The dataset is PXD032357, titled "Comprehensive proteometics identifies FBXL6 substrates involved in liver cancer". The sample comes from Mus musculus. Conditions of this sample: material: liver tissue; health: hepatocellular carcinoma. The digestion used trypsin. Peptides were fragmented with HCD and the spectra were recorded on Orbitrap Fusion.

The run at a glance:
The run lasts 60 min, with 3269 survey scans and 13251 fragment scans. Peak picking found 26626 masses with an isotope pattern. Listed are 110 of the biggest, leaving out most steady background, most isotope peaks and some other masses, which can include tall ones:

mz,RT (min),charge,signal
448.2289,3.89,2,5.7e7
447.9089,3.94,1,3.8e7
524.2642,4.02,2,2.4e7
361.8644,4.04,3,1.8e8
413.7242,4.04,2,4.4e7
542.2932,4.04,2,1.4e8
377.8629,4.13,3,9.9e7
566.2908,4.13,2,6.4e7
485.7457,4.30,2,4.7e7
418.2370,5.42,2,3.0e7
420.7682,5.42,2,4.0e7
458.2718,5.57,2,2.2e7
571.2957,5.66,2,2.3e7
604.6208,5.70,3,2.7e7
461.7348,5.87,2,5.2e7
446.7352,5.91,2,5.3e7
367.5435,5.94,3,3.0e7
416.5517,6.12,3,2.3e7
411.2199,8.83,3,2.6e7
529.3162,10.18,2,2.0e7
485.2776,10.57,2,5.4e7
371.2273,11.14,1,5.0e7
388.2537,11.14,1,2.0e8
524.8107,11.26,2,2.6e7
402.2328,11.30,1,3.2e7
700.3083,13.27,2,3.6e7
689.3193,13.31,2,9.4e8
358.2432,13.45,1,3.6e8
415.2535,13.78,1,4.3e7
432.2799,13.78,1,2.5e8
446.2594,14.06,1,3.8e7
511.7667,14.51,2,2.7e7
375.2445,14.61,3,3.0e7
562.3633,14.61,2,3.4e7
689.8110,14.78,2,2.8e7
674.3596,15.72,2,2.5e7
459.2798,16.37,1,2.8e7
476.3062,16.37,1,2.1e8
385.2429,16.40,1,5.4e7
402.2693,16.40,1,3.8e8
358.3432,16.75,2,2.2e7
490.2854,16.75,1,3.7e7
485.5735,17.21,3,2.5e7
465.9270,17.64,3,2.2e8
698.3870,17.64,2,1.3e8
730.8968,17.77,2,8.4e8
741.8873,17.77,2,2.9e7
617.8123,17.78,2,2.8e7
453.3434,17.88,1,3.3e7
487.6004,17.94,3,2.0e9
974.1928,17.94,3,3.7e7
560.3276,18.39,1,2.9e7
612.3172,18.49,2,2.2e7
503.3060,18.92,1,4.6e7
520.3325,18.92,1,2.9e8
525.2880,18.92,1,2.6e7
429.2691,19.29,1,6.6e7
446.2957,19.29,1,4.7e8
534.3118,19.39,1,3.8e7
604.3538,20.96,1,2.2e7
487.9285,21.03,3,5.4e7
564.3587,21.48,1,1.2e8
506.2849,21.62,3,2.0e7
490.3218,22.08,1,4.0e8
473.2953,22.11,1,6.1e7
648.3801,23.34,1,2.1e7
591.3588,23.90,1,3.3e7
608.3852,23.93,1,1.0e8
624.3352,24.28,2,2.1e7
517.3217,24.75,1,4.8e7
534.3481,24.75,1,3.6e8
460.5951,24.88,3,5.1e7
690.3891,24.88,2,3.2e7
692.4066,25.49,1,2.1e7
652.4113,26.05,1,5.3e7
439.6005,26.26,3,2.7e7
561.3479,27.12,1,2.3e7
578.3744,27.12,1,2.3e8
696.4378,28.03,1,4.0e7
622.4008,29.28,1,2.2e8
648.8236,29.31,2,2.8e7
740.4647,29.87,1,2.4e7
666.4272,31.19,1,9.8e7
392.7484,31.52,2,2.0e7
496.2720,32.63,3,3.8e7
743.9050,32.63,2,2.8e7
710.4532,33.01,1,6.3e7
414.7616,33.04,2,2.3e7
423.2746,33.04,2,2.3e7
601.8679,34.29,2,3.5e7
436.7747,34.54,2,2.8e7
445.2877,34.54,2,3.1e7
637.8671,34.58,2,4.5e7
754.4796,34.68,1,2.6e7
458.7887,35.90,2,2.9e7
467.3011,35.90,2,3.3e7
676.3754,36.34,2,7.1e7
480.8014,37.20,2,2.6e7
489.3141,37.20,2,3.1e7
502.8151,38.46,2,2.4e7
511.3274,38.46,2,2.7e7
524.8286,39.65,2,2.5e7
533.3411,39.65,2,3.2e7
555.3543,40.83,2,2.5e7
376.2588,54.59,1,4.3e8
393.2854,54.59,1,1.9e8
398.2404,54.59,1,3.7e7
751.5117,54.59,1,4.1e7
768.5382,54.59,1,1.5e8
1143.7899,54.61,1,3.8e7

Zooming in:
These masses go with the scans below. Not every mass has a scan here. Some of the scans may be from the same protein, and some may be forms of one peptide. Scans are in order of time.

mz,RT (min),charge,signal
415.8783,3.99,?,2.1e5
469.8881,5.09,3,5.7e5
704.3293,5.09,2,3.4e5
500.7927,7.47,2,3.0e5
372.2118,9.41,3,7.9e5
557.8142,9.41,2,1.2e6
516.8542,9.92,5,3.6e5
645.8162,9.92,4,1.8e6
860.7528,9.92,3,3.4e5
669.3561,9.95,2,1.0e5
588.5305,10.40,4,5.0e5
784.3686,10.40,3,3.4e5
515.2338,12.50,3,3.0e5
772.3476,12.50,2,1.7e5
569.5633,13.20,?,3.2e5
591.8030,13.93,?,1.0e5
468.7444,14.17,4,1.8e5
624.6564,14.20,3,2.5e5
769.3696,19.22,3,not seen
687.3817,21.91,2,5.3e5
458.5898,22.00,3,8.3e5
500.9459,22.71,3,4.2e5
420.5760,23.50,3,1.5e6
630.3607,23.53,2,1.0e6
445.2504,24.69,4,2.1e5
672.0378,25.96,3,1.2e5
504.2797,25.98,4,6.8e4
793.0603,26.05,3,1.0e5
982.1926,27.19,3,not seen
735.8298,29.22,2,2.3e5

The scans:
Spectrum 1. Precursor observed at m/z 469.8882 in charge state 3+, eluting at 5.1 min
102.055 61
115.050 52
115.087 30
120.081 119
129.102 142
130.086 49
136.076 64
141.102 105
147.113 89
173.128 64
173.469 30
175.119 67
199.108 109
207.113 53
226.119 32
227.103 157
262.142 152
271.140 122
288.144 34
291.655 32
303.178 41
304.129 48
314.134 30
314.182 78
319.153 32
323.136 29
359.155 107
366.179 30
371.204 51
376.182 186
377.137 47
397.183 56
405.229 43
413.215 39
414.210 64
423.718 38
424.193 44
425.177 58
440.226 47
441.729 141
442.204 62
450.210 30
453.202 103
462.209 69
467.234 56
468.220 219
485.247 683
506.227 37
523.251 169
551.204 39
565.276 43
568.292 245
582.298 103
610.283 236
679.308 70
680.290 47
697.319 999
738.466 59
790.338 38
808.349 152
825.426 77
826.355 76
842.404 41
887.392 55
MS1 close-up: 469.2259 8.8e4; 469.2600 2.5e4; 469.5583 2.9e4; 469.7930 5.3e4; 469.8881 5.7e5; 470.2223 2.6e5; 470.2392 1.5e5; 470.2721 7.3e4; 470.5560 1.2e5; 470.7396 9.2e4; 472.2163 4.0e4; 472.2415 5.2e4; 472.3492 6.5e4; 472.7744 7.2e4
Fragment matches: immonium E (102.055), immonium F (120.081), y1-18 (129.102), y1-17 (130.086), y1 (147.113), internal PE-28 (199.108), internal PE (227.103), y2 (262.142), b5^2 (291.655), internal PES (314.134), b2 (314.182), y3-17 (359.155), b3 (371.204), y3 (376.182), internal K[GG]GN (414.210), y8-18^2 (453.202), y8^2 (462.209), b4-18 (467.234), b4-17 (468.220), b4 (485.247), y4-17 (506.227), y4 (523.251), b5-17 (565.276), b5 (582.298), y5 (610.283), y6-18 (679.308), y6-17 (680.290), y6 (697.319), y7-18 (808.349), y7 (826.355)
Candidate: AK[GG]GNPESSFNDK (confidence 0.99)

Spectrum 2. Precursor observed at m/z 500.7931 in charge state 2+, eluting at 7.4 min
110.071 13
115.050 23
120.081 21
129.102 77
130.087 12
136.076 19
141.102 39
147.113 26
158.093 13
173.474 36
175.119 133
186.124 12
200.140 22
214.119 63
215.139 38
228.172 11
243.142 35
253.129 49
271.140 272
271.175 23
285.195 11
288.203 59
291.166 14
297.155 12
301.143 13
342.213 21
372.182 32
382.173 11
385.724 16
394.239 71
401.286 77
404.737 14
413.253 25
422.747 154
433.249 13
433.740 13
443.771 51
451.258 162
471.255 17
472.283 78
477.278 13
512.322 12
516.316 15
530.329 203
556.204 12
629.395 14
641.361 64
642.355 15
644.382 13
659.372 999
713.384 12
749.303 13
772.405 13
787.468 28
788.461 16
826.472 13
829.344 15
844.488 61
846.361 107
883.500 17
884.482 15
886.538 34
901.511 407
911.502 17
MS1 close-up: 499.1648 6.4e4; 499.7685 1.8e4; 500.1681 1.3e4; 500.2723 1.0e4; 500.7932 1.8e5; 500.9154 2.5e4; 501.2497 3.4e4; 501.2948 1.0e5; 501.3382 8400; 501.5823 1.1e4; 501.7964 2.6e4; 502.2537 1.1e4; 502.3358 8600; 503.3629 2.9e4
Fragment matches: y1-17 (158.093), y1 (175.119), y2-17 (271.175), y2 (288.203), b2 (342.213), y3 (401.286), y6^2 (451.258), b3 (471.255), y4-18 (512.322), y4 (530.329), y5-18 (641.361), y5 (659.372), b5 (713.384), b6 (826.472), y6-18 (883.500), y6-17 (884.482), y6 (901.511)
Candidate: VK[GG]EELLR (confidence 0.99)

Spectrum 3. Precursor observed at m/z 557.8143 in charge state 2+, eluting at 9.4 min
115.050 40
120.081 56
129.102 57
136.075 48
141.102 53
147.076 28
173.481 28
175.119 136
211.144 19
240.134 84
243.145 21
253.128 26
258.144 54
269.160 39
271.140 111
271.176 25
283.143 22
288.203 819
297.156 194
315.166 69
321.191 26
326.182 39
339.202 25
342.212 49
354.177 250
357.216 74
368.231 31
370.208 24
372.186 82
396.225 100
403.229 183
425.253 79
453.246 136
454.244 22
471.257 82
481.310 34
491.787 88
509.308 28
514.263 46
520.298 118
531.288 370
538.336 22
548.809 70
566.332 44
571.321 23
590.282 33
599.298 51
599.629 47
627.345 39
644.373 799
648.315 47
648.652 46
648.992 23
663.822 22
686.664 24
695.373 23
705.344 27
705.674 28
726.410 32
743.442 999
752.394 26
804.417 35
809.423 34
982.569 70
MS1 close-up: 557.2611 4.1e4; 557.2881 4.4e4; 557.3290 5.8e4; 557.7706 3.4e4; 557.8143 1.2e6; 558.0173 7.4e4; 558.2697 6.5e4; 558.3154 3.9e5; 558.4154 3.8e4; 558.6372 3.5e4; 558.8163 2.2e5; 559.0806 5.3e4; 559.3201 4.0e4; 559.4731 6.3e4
Fragment matches: y1 (175.119), y2-17 (271.176), y2 (288.203), internal K[GG]V (342.212), b2-18 (354.177), b2 (372.186), y3 (403.229), b3-18 (453.246), b3 (471.257), y4-17 (514.263), y4 (531.288), prec-18^2 (548.809), b4-18 (566.332), y5-17 (627.345), y5 (644.373), b5-17 (695.373), y6-17 (726.410), y6 (743.442)
Candidate: EK[GG]VLQDIR (confidence 0.99)

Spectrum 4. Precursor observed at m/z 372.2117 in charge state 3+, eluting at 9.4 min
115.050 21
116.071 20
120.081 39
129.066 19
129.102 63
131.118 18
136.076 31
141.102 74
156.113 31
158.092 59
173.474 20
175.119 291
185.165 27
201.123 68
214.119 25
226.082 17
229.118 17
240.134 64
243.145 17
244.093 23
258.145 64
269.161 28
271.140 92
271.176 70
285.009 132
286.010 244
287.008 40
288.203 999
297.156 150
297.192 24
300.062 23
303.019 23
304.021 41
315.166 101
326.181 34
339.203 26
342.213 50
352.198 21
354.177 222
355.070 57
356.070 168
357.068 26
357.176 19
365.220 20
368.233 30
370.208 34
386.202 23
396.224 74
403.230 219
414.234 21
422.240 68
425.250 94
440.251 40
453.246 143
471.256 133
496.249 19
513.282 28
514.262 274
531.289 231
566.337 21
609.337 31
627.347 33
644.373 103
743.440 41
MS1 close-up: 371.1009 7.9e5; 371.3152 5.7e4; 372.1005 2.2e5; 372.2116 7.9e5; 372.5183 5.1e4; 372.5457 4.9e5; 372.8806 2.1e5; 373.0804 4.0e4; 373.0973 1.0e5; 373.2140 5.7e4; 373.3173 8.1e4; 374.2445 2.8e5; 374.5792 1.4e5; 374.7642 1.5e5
The same neutral mass as scan 3, in a different charge state and at about the same time. Recurring here: scan 3's b3, y1, y2, y3, y4, y5 and y6.
Fragment matches: y1-17 (158.092), y1 (175.119), internal DI-28 (201.123), internal DI (229.118), internal QD (244.093), y2-17 (271.176), y2 (288.203), internal K[GG]V (342.213), b2-18 (354.177), internal LQD (357.176), y3-17 (386.202), y3 (403.230), b3-18 (453.246), b3 (471.256), y4-18 (513.282), y4-17 (514.262), y4 (531.289), y5-17 (627.347), y5 (644.373), y6 (743.440)
Candidate: EK[GG]VLQDIR (confidence 0.99)

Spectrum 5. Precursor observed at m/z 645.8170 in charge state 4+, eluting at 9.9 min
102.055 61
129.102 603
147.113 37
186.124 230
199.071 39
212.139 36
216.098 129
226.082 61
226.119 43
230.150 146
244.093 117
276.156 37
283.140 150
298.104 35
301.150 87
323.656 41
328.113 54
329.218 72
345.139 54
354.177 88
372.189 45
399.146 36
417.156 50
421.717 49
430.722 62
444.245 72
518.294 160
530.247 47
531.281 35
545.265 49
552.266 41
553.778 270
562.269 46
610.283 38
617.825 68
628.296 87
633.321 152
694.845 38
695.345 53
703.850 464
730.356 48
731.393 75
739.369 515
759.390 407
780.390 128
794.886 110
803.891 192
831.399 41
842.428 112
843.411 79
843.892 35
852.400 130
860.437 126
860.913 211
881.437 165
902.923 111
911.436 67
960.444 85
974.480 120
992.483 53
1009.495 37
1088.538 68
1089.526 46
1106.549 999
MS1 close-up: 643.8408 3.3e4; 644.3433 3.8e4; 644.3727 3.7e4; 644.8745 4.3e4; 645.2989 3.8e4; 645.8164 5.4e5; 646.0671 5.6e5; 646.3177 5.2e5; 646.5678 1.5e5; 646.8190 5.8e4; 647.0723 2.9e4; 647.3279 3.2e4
Fragment matches: immonium E (102.055), y1-18 (129.102), y1 (147.113), internal GK (186.124), b2-18 (212.139), internal TN (216.098), internal NE-18 (226.082), internal PQ (226.119), b2 (230.150), internal NE (244.093), y2 (276.156), internal DGK (301.150), b6^2 (323.656), b3 (329.218), internal TNE (345.139), internal K[GG]E-18 (354.177), internal K[GG]E (372.189), b8-18^2 (421.717), b8^2 (430.722), b4 (444.245), y3 (518.294), b5 (531.281), y8-17^2 (545.265), b10^2 (552.266), y8^2 (553.778), y9^2 (617.825), b6-18 (628.296), y4 (633.321), y11-18^2 (694.845), y11-18^2 iso1 (695.345), y11^2 (703.850), a7 (731.393), y12^2 (739.369), b7 (759.390), y5 (780.390), y13-18^2 (794.886), y13^2 (803.891), internal PQTFDK[GG] (831.399), b8-18 (842.428), b8-17 (843.411), y14-17^2 (852.400), b8 (860.437), y14^2 (860.913), y6 (881.437), y15-17^2 (902.923), y15^2 (911.436), b9 (974.480), y7 (1009.495), y8-18 (1088.538), y8-17 (1089.526), y8 (1106.549)
Candidate: TKVDSDITNEADGKPQTFDK[GG]EK (confidence 0.99)

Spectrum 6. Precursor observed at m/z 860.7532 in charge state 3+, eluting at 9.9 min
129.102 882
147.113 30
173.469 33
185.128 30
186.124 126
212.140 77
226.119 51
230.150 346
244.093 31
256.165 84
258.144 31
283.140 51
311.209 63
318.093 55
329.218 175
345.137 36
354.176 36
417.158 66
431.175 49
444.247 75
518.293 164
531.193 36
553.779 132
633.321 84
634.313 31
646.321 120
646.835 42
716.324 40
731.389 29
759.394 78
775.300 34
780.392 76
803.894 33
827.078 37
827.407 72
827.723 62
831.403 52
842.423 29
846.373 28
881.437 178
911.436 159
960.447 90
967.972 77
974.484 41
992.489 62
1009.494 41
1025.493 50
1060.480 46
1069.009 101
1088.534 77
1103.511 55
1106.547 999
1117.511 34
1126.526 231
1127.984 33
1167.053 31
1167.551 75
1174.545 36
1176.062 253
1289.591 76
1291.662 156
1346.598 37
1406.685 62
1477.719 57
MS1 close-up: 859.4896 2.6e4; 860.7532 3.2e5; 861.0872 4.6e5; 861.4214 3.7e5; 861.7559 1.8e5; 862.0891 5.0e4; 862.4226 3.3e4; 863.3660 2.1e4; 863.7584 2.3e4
Same neutral mass as scan 5, in a different charge state and at about the same time. Shared peaks include scan 5's y4, y5, y6, y7, y8, y8^2, y13^2 and y15^2.
Fragment matches: y1-18 (129.102), y1 (147.113), internal GK (186.124), b2-18 (212.140), internal PQ (226.119), b2 (230.150), internal NE (244.093), y2-18 (258.144), b3-18 (311.209), internal DSD (318.093), b3 (329.218), internal DSDI (431.175), b4 (444.247), y3 (518.293), y8^2 (553.779), y4 (633.321), a7 (731.389), b7 (759.394), y5 (780.392), y13^2 (803.894), internal PQTFDK[GG] (831.403), b8-18 (842.423), y6 (881.437), y15^2 (911.436), y16^2 (967.972), b9 (974.484), y7 (1009.494), y17^2 (1025.493), y18-17^2 (1060.480), y18^2 (1069.009), y8-18 (1088.534), b10 (1103.511), y8 (1106.547), y19-18^2 (1117.511), y19^2 (1126.526), y20-18^2 (1167.053), y20-17^2 (1167.551), b11 (1174.545), y20^2 (1176.062), b12 (1289.591), y10 (1291.662), b13 (1346.598), y11 (1406.685), y12 (1477.719)
Candidate: TKVDSDITNEADGKPQTFDK[GG]EK (confidence 0.99)

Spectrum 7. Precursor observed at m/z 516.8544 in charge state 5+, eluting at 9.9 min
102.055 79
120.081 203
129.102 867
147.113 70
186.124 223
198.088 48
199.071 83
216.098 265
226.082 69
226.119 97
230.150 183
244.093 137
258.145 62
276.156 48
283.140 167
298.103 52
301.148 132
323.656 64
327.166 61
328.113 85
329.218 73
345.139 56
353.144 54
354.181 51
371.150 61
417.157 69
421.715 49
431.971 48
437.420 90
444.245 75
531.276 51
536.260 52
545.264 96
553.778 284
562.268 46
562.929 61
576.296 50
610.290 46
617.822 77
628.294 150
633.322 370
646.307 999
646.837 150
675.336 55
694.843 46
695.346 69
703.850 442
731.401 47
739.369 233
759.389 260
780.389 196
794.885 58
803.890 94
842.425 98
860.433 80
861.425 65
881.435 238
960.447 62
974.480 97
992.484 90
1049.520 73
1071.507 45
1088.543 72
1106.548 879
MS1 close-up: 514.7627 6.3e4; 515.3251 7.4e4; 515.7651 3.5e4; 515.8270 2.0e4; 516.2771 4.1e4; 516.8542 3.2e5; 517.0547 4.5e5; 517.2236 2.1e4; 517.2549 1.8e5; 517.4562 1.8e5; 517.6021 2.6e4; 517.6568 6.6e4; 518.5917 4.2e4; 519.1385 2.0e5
The same neutral mass as scan 6, in a different charge state and at about the same time. Recurring here: scan 6's b9, y1, y4, y5, y6, y8, y8^2 and y13^2.
Fragment matches: immonium E (102.055), immonium F (120.081), y1-18 (129.102), y1 (147.113), internal GK (186.124), internal TN-18 (198.088), internal TN (216.098), internal NE-18 (226.082), internal PQ (226.119), b2 (230.150), internal NE (244.093), y2-18 (258.145), y2 (276.156), internal DGK (301.148), b6^2 (323.656), internal PQT (327.166), b3 (329.218), internal TNE (345.139), b8-18^2 (421.715), b4 (444.245), b5 (531.276), y13^3 (536.260), y8-17^2 (545.264), y8^2 (553.778), y9^2 (617.822), b6-18 (628.294), y4 (633.322), b6 (646.307), y11-18^2 (694.843), y11-18^2 iso1 (695.346), y11^2 (703.850), y12^2 (739.369), b7 (759.389), y5 (780.389), y13-18^2 (794.885), y13^2 (803.890), b8-18 (842.425), b8 (860.433), y6 (881.435), b9 (974.480), y8-18 (1088.543), y8 (1106.548)
Candidate: TKVDSDITNEADGKPQTFDK[GG]EK (confidence 0.99)

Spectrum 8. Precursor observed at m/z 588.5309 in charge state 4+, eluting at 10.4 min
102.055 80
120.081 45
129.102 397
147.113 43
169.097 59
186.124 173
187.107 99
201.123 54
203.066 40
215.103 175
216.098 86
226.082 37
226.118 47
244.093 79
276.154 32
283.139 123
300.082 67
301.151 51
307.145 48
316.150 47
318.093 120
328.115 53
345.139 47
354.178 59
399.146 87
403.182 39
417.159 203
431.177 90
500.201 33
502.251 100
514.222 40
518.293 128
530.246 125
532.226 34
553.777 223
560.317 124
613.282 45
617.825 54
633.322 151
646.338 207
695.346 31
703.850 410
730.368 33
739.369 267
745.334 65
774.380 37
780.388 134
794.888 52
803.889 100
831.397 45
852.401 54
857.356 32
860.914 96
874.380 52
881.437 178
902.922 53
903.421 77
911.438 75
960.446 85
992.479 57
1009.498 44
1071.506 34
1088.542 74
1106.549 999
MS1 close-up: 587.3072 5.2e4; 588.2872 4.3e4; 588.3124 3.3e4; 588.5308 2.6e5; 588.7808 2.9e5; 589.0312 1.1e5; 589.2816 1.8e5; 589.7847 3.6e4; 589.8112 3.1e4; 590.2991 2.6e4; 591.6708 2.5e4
Against scan 7, the neutral mass is about 229.14 Da lighter. Shared peaks include that scan's y5, y6, y8, y8^2, y9^2, y11^2, y12^2 and y13^2. Shifted by that mass: scan 7's b4 to 215.103 (b2 here), b6 to 417.159 (b4 here), b7 to 530.246 (b5 here), b9 to 745.334 (b7 here).
Fragment matches: immonium E (102.055), immonium F (120.081), y1-18 (129.102), y1 (147.113), internal GK (186.124), a2 (187.107), internal DS (203.066), b2 (215.103), internal TN (216.098), internal NE-18 (226.082), internal PQ (226.118), internal NE (244.093), y2 (276.154), internal DSD-18 (300.082), internal DGK (301.151), internal SDI (316.150), internal DSD (318.093), internal TNE (345.139), b4 (417.159), internal DSDI (431.177), a5 (502.251), y3 (518.293), b5 (530.246), y8^2 (553.777), b6-18 (613.282), y9^2 (617.825), y4 (633.322), y10^2 (646.338), y11^2 (703.850), y12-18^2 (730.368), y12^2 (739.369), b7 (745.334), y5 (780.388), y13-18^2 (794.888), y13^2 (803.889), internal PQTFDK[GG] (831.397), y14-17^2 (852.401), b8-17 (857.356), y14^2 (860.914), b8 (874.380), y6 (881.437), y15-17^2 (902.922), y15-17^2 iso1 (903.421), y15^2 (911.438), y7 (1009.498), y8-18 (1088.542), y8 (1106.549)
Candidate: VDSDITNEADGKPQTFDK[GG]EK (confidence 0.99)

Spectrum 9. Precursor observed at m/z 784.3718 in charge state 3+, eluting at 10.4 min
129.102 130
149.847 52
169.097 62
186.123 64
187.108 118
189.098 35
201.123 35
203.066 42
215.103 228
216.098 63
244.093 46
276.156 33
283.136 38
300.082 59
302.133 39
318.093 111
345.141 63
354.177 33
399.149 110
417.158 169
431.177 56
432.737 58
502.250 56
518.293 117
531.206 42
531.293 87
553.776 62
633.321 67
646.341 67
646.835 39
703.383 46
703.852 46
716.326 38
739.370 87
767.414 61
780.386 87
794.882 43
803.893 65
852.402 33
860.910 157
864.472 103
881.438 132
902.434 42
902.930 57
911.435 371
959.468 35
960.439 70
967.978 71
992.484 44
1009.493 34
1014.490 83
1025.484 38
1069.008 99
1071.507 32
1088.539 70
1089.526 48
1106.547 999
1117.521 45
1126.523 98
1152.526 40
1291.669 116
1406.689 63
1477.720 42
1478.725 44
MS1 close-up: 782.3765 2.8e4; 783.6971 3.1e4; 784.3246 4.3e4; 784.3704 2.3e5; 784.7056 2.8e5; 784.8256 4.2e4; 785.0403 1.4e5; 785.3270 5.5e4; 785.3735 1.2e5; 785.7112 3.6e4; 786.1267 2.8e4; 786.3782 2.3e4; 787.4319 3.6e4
Same neutral mass as scan 8, in a different charge state and at about the same time. Shared peaks include scan 8's y8, y8^2, y10^2, y11^2, y12^2, y13^2, y14^2 and y15^2.
Fragment matches: y1-18 (129.102), internal GK (186.123), a2 (187.108), internal DS (203.066), b2 (215.103), internal TN (216.098), internal NE (244.093), y2 (276.156), internal DSD-18 (300.082), b3 (302.133), internal DSD (318.093), internal TNE (345.141), b4-18 (399.149), b4 (417.158), internal DSDI (431.177), y3 (518.293), y8^2 (553.776), y4 (633.321), y10^2 (646.341), y11^2 (703.852), y12^2 (739.370), y5 (780.386), y13-18^2 (794.882), y13^2 (803.893), y14-17^2 (852.402), y14^2 (860.910), y6 (881.438), y15-18^2 (902.434), y15-17^2 (902.930), y15^2 (911.435), y16-17^2 (959.468), y16^2 (967.978), y7-17 (992.484), y7 (1009.493), y17^2 (1025.484), y18^2 (1069.008), y8-18 (1088.539), y8-17 (1089.526), y8 (1106.547), y19-18^2 (1117.521), y19^2 (1126.523), y10 (1291.669), y11 (1406.689), y12 (1477.720), y12 iso1 (1478.725)
Candidate: VDSDITNEADGKPQTFDK[GG]EK (confidence 0.99)

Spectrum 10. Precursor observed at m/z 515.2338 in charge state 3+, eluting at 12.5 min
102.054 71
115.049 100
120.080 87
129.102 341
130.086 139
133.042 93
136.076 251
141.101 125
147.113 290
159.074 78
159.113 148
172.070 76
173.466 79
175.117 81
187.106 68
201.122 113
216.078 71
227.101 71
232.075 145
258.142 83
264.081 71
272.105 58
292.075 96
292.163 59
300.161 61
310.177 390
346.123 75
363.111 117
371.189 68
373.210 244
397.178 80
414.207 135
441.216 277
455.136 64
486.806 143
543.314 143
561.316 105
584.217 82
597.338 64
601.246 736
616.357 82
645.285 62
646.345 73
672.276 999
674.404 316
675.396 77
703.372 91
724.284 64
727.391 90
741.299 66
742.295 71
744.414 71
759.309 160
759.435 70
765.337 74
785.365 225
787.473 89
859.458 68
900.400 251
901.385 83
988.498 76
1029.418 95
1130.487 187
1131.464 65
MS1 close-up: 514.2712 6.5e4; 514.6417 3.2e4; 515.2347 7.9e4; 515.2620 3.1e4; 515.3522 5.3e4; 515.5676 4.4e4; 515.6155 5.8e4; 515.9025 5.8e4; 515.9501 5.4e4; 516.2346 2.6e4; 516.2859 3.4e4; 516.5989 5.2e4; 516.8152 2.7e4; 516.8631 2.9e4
Fragment matches: immonium E (102.054), y1-18 (129.102), y1-17 (130.086), immonium C(cam) (133.042), immonium Y (136.076), y1 (147.113), b2 (172.070), internal AC[Carbamidomethyl] (232.075), internal C[Carbamidomethyl]M-28 (264.081), internal C[Carbamidomethyl]M (292.075), y2-18 (292.163), y2 (310.177), internal TED (346.123), b3-17 (397.178), b3 (414.207), y3 (441.216), y4-17 (584.217), y4 (601.246), y5 (672.276), b6-17 (742.295), y6 (785.365), y7 (900.400), y8 (1029.418), y9 (1130.487)
Candidate: NGK[GG]TEDLAC[Carbamidomethyl]MYK (confidence 0.99)

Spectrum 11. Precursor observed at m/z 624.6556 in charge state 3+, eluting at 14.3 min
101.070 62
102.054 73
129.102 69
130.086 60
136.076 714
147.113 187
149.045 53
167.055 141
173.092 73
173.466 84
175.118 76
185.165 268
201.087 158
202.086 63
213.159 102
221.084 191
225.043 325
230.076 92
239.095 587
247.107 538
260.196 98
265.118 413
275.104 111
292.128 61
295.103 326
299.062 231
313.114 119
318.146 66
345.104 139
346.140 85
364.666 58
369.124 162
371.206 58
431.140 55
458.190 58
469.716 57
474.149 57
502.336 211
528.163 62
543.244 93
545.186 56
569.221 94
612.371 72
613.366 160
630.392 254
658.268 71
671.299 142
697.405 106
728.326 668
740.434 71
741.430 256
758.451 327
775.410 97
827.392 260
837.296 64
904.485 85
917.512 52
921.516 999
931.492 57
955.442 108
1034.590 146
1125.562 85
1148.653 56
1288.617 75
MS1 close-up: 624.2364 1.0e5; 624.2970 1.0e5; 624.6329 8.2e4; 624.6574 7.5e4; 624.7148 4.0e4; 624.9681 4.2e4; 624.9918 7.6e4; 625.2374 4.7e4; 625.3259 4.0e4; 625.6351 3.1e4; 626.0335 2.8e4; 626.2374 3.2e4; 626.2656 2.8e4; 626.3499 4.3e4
Fragment matches: immonium Q (101.070), immonium E (102.054), immonium Y (136.076), y1 (175.118), a2 (185.165), b2 (213.159), y7^2 (364.666), y9-17^2 (469.716), y4 (543.244), y6 (671.299), y7 (728.326), y8 (827.392), b7 (917.512), y9 (955.442), y11 (1125.562), y12 (1288.617)
Candidate: LVEK[GG]YGLQVGGAAC[Carbamidomethyl]HR (confidence 0.99)

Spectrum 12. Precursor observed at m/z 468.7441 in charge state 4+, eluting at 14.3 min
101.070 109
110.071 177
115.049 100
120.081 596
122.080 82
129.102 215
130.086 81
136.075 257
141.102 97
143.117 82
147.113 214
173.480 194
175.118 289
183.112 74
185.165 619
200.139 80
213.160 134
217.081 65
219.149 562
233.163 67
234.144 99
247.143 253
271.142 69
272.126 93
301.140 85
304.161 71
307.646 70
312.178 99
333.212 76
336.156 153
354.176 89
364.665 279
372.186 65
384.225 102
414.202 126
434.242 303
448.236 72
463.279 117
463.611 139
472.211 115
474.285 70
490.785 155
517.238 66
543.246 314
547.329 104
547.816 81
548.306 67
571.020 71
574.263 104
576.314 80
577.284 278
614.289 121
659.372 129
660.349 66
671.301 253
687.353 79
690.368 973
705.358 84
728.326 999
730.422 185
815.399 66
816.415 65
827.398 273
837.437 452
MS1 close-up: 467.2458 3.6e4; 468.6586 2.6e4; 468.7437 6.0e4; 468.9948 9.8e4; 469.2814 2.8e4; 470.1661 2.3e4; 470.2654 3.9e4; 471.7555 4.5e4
The same neutral mass as scan 11, in a different charge state and at about the same time. The peaks in common include scan 11's b2, y1, y4, y6, y7, y7^2 and y8.
Fragment matches: immonium Q (101.070), immonium H (110.071), immonium Y (136.075), y1 (175.118), a2 (185.165), b2 (213.160), y4^2 (272.126), y5^2 (307.646), y2 (312.178), y6^2 (336.156), y7^2 (364.665), y8^2 (414.202), y3 (472.211), y4 (543.246), internal K[GG]YGL (576.314), y5 (614.289), y6 (671.301), y7 (728.326), y8 (827.398)
Candidate: LVEK[GG]YGLQVGGAAC[Carbamidomethyl]HR (confidence 0.99)
Probably mixed in: VFIEDVSK, 2+, precursor 468.76. Ions: y1 (147.113), y2 (234.144), b2 (247.143), y3 (333.212), y5 (577.284), y6 (690.368), y7 (837.437)

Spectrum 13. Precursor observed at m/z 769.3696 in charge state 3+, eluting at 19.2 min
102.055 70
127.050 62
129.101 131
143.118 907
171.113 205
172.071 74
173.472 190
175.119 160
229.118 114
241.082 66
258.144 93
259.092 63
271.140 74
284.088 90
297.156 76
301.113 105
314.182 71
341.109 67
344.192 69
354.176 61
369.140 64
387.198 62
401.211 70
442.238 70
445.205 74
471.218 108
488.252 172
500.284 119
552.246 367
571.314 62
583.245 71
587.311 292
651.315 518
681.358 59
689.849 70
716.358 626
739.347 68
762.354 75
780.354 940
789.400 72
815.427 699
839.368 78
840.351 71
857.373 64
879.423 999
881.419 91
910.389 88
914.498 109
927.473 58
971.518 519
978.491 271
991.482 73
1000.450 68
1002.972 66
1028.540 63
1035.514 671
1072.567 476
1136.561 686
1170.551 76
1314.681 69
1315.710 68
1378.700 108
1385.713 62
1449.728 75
Fragment matches: immonium E (102.055), a2 (143.118), b2 (171.113), internal GN (172.071), y1 (175.119), internal VE (229.118), internal EE-18 (241.082), internal TGV (258.144), internal EE (259.092), internal GNE (301.113), internal AK[GG] (314.182), internal K[GG]T (344.192), y3-64 (387.198), internal GAAK[GG] (442.238), b5 (471.218), internal K[GG]TGV (500.284), y4 (552.246), y5-64 (587.311), y5 (651.315), y11^2 (689.849), y6-64 (716.358), y6 (780.354), y14^2 (789.400), y7-64 (815.427), y7 (879.423), b10-18 (910.389), y8-64 (914.498), y9-64 (971.518), y8 (978.491), y9 (1035.514), y10-64 (1072.567), y10 (1136.561), y11 (1378.700), y12 (1449.728)
Candidate: GIGNEEEGAAK[GG]TGVVEVTM[Oxidation]ER (confidence 0.99)

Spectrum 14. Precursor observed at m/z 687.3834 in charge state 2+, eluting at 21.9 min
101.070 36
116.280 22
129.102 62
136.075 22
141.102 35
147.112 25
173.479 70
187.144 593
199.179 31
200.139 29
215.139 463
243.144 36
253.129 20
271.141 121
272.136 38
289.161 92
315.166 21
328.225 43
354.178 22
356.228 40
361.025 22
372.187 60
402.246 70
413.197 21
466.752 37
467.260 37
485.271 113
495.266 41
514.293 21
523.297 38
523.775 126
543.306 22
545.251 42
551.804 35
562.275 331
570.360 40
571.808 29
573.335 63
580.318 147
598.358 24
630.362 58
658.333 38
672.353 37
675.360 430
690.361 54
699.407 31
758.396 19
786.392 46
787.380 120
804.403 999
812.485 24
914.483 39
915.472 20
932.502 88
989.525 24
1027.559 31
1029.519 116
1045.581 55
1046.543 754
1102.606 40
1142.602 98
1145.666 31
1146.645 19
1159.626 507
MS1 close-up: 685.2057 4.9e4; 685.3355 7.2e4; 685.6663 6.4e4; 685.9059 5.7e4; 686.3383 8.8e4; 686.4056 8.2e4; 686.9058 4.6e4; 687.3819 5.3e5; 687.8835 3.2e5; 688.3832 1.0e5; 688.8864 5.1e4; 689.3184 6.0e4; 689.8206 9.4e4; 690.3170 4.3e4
Fragment matches: a2 (187.144), b2 (215.139), y2-17 (272.136), y2 (289.161), b3 (328.225), internal K[GG]E-18 (354.178), internal LK[GG] (356.228), internal K[GG]E (372.187), y3 (402.246), internal LK[GG]E-18 (467.260), internal LK[GG]E (485.271), y7^2 (523.775), b8^2 (543.306), y4-17 (545.251), y4 (562.275), b4 (570.360), y8-17^2 (571.808), y8^2 (580.318), internal LLK[GG]E (598.358), y5-17 (658.333), y5 (675.360), b5 (699.407), y6-18 (786.392), y6-17 (787.380), y6 (804.403), b6 (812.485), y7-17 (1029.519), y7 (1046.543), y8-17 (1142.602), y8 (1159.626)
Candidate: TLLK[GG]EIC[Carbamidomethyl]LRN (confidence 0.99)

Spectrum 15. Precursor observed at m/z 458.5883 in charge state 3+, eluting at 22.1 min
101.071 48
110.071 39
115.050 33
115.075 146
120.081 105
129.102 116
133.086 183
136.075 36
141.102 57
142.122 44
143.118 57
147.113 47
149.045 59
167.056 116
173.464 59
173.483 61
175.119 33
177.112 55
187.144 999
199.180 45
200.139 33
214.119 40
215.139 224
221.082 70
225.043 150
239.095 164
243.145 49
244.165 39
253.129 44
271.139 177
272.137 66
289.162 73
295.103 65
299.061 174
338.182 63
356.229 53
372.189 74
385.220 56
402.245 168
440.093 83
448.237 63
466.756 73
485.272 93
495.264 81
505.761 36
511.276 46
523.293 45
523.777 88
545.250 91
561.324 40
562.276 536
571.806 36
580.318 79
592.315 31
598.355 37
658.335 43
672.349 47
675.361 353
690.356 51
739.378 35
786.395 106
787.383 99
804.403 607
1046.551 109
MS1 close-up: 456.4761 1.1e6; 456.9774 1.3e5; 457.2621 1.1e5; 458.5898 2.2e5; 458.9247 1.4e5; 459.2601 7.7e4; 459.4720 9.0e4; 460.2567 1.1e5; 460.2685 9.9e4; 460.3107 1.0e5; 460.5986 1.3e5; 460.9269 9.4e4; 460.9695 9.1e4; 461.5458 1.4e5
Same neutral mass as scan 14, in a different charge state and at about the same time. Shared peaks include scan 14's y2, y3, y4, y5, y6, y7, y7^2 and y8^2.
Fragment matches: y1-18 (115.050), a2 (187.144), b2 (215.139), y2-17 (272.137), y2 (289.162), y5^2 (338.182), internal LK[GG] (356.229), internal K[GG]E (372.189), y3-17 (385.220), y3 (402.245), internal LK[GG]E (485.272), y7^2 (523.777), y4-17 (545.250), y4 (562.276), y8-17^2 (571.806), y8^2 (580.318), internal LLK[GG]E (598.355), y5-17 (658.335), y5 (675.361), y6-18 (786.395), y6-17 (787.383), y6 (804.403), y7 (1046.551)
Candidate: TLLK[GG]EIC[Carbamidomethyl]LRN (confidence 0.99)

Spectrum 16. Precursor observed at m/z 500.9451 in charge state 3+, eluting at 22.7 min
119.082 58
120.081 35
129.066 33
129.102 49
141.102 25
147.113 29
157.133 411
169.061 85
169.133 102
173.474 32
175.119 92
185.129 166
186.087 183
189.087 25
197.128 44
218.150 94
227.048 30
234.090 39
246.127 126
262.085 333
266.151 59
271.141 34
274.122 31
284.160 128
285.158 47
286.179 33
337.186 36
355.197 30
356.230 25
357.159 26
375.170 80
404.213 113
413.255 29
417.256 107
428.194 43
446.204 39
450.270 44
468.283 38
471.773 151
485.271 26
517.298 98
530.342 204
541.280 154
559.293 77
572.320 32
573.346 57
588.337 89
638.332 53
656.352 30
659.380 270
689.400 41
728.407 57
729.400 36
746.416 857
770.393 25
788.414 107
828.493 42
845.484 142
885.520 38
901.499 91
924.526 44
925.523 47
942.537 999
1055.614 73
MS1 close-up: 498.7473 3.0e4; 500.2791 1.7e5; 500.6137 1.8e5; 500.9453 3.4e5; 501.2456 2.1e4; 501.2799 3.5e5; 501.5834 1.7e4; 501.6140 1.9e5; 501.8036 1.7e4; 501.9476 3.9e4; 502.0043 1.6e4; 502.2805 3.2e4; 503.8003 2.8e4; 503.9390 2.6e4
Fragment matches: a2 (157.133), internal PV-28 (169.133), y1 (175.119), b2 (185.129), internal PV (197.128), internal TC[Carbamidomethyl]-28 (234.090), internal C[Carbamidomethyl]I-28 (246.127), internal TC[Carbamidomethyl] (262.085), internal PVS-18 (266.151), internal C[Carbamidomethyl]I (274.122), internal PVS (284.160), b3 (286.179), internal LK[GG] (356.230), internal LTC[Carbamidomethyl]-18 (357.159), internal LTC[Carbamidomethyl] (375.170), y2 (417.256), b4-18 (428.194), b4 (446.204), y7^2 (471.773), internal ELK[GG] (485.271), y3 (530.342), b5-18 (541.280), b5 (559.293), b6-18 (638.332), b6 (656.352), y4 (659.380), y5-18 (728.407), y5-17 (729.400), y5 (746.416), y6 (845.484), y7-18 (924.526), y7-17 (925.523), y7 (942.537), y8 (1055.614)
Candidate: ALTC[Carbamidomethyl]IPVSELK[GG]R (confidence 0.99)

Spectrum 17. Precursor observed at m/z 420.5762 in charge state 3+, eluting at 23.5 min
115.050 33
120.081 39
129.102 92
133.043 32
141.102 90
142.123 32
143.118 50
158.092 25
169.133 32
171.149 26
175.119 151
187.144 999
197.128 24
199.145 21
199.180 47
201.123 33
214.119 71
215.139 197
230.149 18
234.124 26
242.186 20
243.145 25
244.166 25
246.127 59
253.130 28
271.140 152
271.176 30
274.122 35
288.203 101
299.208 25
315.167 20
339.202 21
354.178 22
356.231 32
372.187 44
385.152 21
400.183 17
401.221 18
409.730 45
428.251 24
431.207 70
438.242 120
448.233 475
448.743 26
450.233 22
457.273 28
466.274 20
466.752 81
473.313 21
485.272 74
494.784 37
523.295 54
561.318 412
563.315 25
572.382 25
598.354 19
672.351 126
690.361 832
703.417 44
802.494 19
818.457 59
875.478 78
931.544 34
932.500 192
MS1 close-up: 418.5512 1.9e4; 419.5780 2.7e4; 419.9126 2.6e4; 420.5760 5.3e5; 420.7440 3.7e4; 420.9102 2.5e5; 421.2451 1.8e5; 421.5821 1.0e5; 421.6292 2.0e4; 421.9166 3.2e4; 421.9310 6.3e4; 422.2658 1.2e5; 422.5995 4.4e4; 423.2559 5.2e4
Relative to scan 15, the neutral mass is about 114.04 Da lighter. Recurring here: scan 15's b2. Shifted by that mass: that scan's y2 to 175.119 (y1 here), y3 to 288.203 (y2 here), y4 to 448.233 (y3 here), y5 to 561.318 (y4 here), y6 to 690.361 (y5 here).
Fragment matches: immonium C(cam) (133.043), y1-17 (158.092), y1 (175.119), a2 (187.144), b2-18 (197.128), b2 (215.139), internal IC[Carbamidomethyl]-28 (246.127), y2-17 (271.176), internal IC[Carbamidomethyl] (274.122), y2 (288.203), internal K[GG]E-18 (354.178), internal LK[GG] (356.231), internal K[GG]E (372.187), y3-17 (431.207), y3 (448.233), y6^2 (466.752), internal LK[GG]E (485.272), y7^2 (523.295), y4 (561.318), internal LLK[GG]E (598.354), y5-18 (672.351), y5 (690.361), y6 (932.500)
Candidate: TLLK[GG]EIC[Carbamidomethyl]LR (confidence 0.99)

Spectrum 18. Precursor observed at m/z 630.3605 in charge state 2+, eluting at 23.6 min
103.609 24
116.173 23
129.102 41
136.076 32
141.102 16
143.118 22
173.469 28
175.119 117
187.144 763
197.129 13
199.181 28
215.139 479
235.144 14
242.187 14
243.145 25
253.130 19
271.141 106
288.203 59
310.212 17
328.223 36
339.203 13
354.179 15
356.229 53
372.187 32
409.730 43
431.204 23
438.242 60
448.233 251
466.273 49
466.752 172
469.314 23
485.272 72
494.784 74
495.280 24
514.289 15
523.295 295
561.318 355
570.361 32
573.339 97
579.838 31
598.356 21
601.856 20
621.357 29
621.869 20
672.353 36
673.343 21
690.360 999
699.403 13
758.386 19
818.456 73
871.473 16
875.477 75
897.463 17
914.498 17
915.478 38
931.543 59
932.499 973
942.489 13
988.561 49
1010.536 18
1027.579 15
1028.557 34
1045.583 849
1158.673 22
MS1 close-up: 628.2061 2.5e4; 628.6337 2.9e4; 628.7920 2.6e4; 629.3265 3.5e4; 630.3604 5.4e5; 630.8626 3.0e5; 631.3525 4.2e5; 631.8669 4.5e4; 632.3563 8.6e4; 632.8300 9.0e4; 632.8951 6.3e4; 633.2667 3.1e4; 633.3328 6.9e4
Same neutral mass as scan 17, at another charge and at about the same time. The peaks in common include scan 17's y1, y2, y3, y4, y5, y6, y6^2 and y7^2.
Fragment matches: y1 (175.119), a2 (187.144), b2-18 (197.129), b2 (215.139), y2 (288.203), b3-18 (310.212), b3 (328.223), internal K[GG]E-18 (354.179), internal LK[GG] (356.229), internal K[GG]E (372.187), y3-17 (431.204), y3 (448.233), y6^2 (466.752), internal LLK[GG] (469.314), internal LK[GG]E (485.272), y7-18^2 (514.289), y7^2 (523.295), y4 (561.318), b4 (570.361), y8^2 (579.838), internal LLK[GG]E (598.356), prec-18^2 (621.357), y5-18 (672.353), y5 (690.360), b5 (699.403), y6-17 (915.478), y6 (932.499), y7-18 (1027.579), y7-17 (1028.557), y7 (1045.583), y8 (1158.673)
Candidate: TLLK[GG]EIC[Carbamidomethyl]LR (confidence 0.99)

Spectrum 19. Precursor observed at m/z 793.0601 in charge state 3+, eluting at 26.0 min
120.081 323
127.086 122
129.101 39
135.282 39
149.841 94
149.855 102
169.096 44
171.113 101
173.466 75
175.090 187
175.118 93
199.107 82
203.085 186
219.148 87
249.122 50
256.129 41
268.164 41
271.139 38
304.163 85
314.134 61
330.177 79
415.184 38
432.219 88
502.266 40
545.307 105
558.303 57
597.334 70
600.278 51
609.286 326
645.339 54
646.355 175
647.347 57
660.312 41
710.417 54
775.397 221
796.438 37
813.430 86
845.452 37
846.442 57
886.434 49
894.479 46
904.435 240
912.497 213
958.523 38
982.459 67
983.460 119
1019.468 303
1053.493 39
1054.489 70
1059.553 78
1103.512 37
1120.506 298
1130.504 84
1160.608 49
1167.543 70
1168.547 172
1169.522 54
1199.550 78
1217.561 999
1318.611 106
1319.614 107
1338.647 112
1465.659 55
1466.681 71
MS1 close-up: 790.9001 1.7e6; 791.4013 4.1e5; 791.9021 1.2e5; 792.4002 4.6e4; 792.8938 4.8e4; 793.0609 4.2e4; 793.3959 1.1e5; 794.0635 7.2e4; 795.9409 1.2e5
Fragment matches: immonium F (120.081), internal PA (169.096), internal AV (171.113), a2 (175.090), y1 (175.118), internal TP (199.107), b2 (203.085), internal FT (249.122), internal SPA (256.129), internal PAV (268.164), b4-17^2 (271.139), y2 (304.163), internal PTD (314.134), internal K[GG]S (330.177), internal TPTD (415.184), y3 (432.219), y4 (545.307), b4 (558.303), y10-18^2 (600.278), y10^2 (609.286), b5 (645.339), y5 (646.355), y6 (775.397), b7 (813.430), y7-18 (886.434), b8-18 (894.479), y7 (904.435), b8 (912.497), y8 (1019.468), b9 (1059.553), y9 (1120.506), b10 (1160.608), y10-18 (1199.550), y10 (1217.561), y11 (1318.611), y11 iso1 (1319.614), y12 (1465.659)
Candidate: AMIK[GG]SPAVFTPTDEETIQER (confidence 0.99)

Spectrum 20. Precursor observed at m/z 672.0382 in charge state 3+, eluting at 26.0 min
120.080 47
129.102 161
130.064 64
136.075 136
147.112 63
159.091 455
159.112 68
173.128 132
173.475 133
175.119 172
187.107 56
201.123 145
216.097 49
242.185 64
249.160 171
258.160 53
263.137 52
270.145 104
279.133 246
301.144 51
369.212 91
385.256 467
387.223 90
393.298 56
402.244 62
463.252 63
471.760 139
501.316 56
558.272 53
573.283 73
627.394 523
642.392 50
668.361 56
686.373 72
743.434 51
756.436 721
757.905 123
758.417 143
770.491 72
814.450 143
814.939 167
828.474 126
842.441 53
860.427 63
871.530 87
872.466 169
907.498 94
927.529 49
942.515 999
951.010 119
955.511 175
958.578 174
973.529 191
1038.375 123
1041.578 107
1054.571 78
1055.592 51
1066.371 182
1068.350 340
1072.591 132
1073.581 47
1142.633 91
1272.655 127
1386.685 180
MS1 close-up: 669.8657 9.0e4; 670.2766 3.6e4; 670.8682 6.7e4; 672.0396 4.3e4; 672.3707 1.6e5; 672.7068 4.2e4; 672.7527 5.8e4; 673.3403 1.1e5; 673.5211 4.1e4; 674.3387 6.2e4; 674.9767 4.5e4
Fragment matches: immonium W (159.091), internal SV-28 (159.112), a2 (173.128), y1 (175.119), internal SV (187.107), b2 (201.123), internal LK (242.185), b3-18 (270.145), b4-18 (369.212), y3 (385.256), b4 (387.223), y6-17^2 (463.252), y6^2 (471.760), y4 (627.394), b7 (743.434), y5 (756.436), y11^2 (757.905), y12^2 (814.450), b8 (872.466), y14^2 (907.498), y6 (942.515), y15^2 (951.010), b9-18 (955.511), b9 (973.529), y7 (1041.578), b10-18 (1054.571), b10 (1072.591), y8 (1142.633), y10 (1386.685)
Candidate: LSSVLKDETVWEK[GG]PLR (confidence 0.99)

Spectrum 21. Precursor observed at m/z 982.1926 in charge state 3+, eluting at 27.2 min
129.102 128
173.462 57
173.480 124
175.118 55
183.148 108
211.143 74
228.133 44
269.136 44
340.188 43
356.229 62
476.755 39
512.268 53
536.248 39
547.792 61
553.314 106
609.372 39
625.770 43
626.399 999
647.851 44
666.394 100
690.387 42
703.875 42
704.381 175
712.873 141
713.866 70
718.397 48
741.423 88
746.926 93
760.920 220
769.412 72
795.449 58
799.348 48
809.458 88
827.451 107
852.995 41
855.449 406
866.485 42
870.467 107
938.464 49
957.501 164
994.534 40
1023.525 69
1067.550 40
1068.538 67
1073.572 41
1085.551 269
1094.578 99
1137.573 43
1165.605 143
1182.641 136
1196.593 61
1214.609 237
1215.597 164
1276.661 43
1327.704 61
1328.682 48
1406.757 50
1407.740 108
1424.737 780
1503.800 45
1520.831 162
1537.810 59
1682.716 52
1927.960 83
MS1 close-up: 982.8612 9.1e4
Fragment matches: y1 (175.118), b2-17 (211.143), internal VQ (228.133), internal PLE (340.188), b3 (356.229), b8^2 (476.755), b9^2 (512.268), b10^2 (547.792), y6-17 (609.372), y6 (626.399), internal PAAAK[GG]L (666.394), y13-18^2 (703.875), b12^2 (704.381), y13^2 (712.873), b6 (718.397), y7 (741.423), b13^2 (760.920), y14^2 (769.412), b14^2 (809.458), a7 (827.451), b7 (855.449), y8 (870.467), y9 (957.501), b17^2 (994.534), b9 (1023.525), y10-18 (1067.550), y10-17 (1068.538), y10 (1085.551), b10 (1094.578), b11 (1165.605), y11-18 (1196.593), y11 (1214.609), y12 (1327.704), b12 (1407.740), y13 (1424.737), b13-17 (1503.800), b13 (1520.831), y14 (1537.810)
Candidate: KVQFSQHPAAAK[GG]LPLEQSEDPAGLIR (confidence 0.99)

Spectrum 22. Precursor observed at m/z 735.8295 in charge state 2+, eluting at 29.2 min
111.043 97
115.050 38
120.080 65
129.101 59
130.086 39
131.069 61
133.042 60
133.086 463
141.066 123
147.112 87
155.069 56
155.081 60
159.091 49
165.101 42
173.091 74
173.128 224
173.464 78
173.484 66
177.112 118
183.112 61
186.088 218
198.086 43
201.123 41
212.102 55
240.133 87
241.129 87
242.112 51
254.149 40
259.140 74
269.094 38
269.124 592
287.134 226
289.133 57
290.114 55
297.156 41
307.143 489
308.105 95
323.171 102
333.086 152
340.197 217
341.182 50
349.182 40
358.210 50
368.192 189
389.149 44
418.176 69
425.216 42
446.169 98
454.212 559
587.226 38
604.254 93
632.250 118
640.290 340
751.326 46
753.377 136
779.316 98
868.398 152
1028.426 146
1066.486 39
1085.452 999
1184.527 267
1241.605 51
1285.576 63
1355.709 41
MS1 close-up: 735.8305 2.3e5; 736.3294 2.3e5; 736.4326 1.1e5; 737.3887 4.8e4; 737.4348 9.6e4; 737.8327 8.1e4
Fragment matches: b2 (115.050), immonium F (120.080), y1-18 (129.101), y1-17 (130.086), immonium C(cam) (133.042), y1 (147.112), internal AT-18 (155.081), immonium W (159.091), internal AT (173.091), internal TV-28 (173.128), internal TV-18 (183.112), b3 (186.088), internal TV (201.123), a4 (259.140), b4-18 (269.124), b4 (287.134), y2-18 (289.133), y2-17 (290.114), y2 (307.143), internal FC[Carbamidomethyl] (308.105), internal GC[Carbamidomethyl]D (333.086), b5-18 (368.192), internal C[Carbamidomethyl]DL (389.149), internal TVGC[Carbamidomethyl] (418.176), b6-18 (425.216), internal GC[Carbamidomethyl]DL (446.169), y3 (454.212), y4 (640.290), y5 (753.377), y6 (868.398), y7 (1028.426), y8 (1085.452), y9 (1184.527), y10 (1285.576)
Candidate: GGATVGC[Carbamidomethyl]DLWFC[Carbamidomethyl]K (confidence 0.99)

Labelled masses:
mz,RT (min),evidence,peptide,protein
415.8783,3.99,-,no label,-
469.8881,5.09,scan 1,AK[GG]GNPESSFNDK,Cyp2d26
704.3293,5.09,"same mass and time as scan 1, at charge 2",AK[GG]GNPESSFNDK,Cyp2d26
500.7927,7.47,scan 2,VK[GG]EELLR,Ngly1
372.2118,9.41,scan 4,EK[GG]VLQDIR,Iigp1
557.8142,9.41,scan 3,EK[GG]VLQDIR,Iigp1
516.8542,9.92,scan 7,TKVDSDITNEADGKPQTFDK[GG]EK,Iigp1
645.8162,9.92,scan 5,TKVDSDITNEADGKPQTFDK[GG]EK,Iigp1
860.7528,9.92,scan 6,TKVDSDITNEADGKPQTFDK[GG]EK,Iigp1
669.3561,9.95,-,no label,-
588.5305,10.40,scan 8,VDSDITNEADGKPQTFDK[GG]EK,Iigp1
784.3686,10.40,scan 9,VDSDITNEADGKPQTFDK[GG]EK,Iigp1
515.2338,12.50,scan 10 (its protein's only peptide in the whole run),NGK[GG]TEDLAC[Carbamidomethyl]MYK,Cul3 (rests on one peptide)
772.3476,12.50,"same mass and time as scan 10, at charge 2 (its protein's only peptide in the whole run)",NGK[GG]TEDLAC[Carbamidomethyl]MYK,Cul3 (rests on one peptide)
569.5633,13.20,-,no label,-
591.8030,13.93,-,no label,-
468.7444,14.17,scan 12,LVEK[GG]YGLQVGGAAC[Carbamidomethyl]HR,Qprt
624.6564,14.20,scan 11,LVEK[GG]YGLQVGGAAC[Carbamidomethyl]HR,Qprt
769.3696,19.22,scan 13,GIGNEEEGAAK[GG]TGVVEVTM[Oxidation]ER,Iigp1
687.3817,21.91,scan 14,TLLK[GG]EIC[Carbamidomethyl]LRN,Iigp1
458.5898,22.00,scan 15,TLLK[GG]EIC[Carbamidomethyl]LRN,Iigp1
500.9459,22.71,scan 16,ALTC[Carbamidomethyl]IPVSELK[GG]R,Ngly1
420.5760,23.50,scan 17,TLLK[GG]EIC[Carbamidomethyl]LR,Iigp1
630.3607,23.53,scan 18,TLLK[GG]EIC[Carbamidomethyl]LR,Iigp1
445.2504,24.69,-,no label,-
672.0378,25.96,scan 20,LSSVLKDETVWEK[GG]PLR,Cyp2d26
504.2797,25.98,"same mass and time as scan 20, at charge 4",LSSVLKDETVWEK[GG]PLR,Cyp2d26
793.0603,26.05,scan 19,AMIK[GG]SPAVFTPTDEETIQER,a variant or close relative of Iigp1
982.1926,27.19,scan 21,KVQFSQHPAAAK[GG]LPLEQSEDPAGLIR,Ngly1
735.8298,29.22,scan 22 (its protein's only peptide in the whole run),GGATVGC[Carbamidomethyl]DLWFC[Carbamidomethyl]K,Phf11 (rests on one peptide)

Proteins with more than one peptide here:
- Scans 1 and 20: 2 peptides of Cytochrome P450 2D26 (Cyp2d26, Q8CIM7). These scans cover residues 285-296 and 402-417 of its 500 residues.
- Scans 2, 16 and 21: 3 peptides of Peptide-N(4)-(N-acetyl-beta-glucosaminyl)asparagine amidase (Ngly1, Q9JI78). These scans cover residues 119-144, 191-202 and 402-408 of its 651 residues.
- Scans 3, 4, 5, 6, 7, 8, 9, 13, 14, 15, 17, 18 and 19: 7 peptides of Interferon-inducible GTPase 1 (Iigp1, Q9QZ85) or of its close relatives.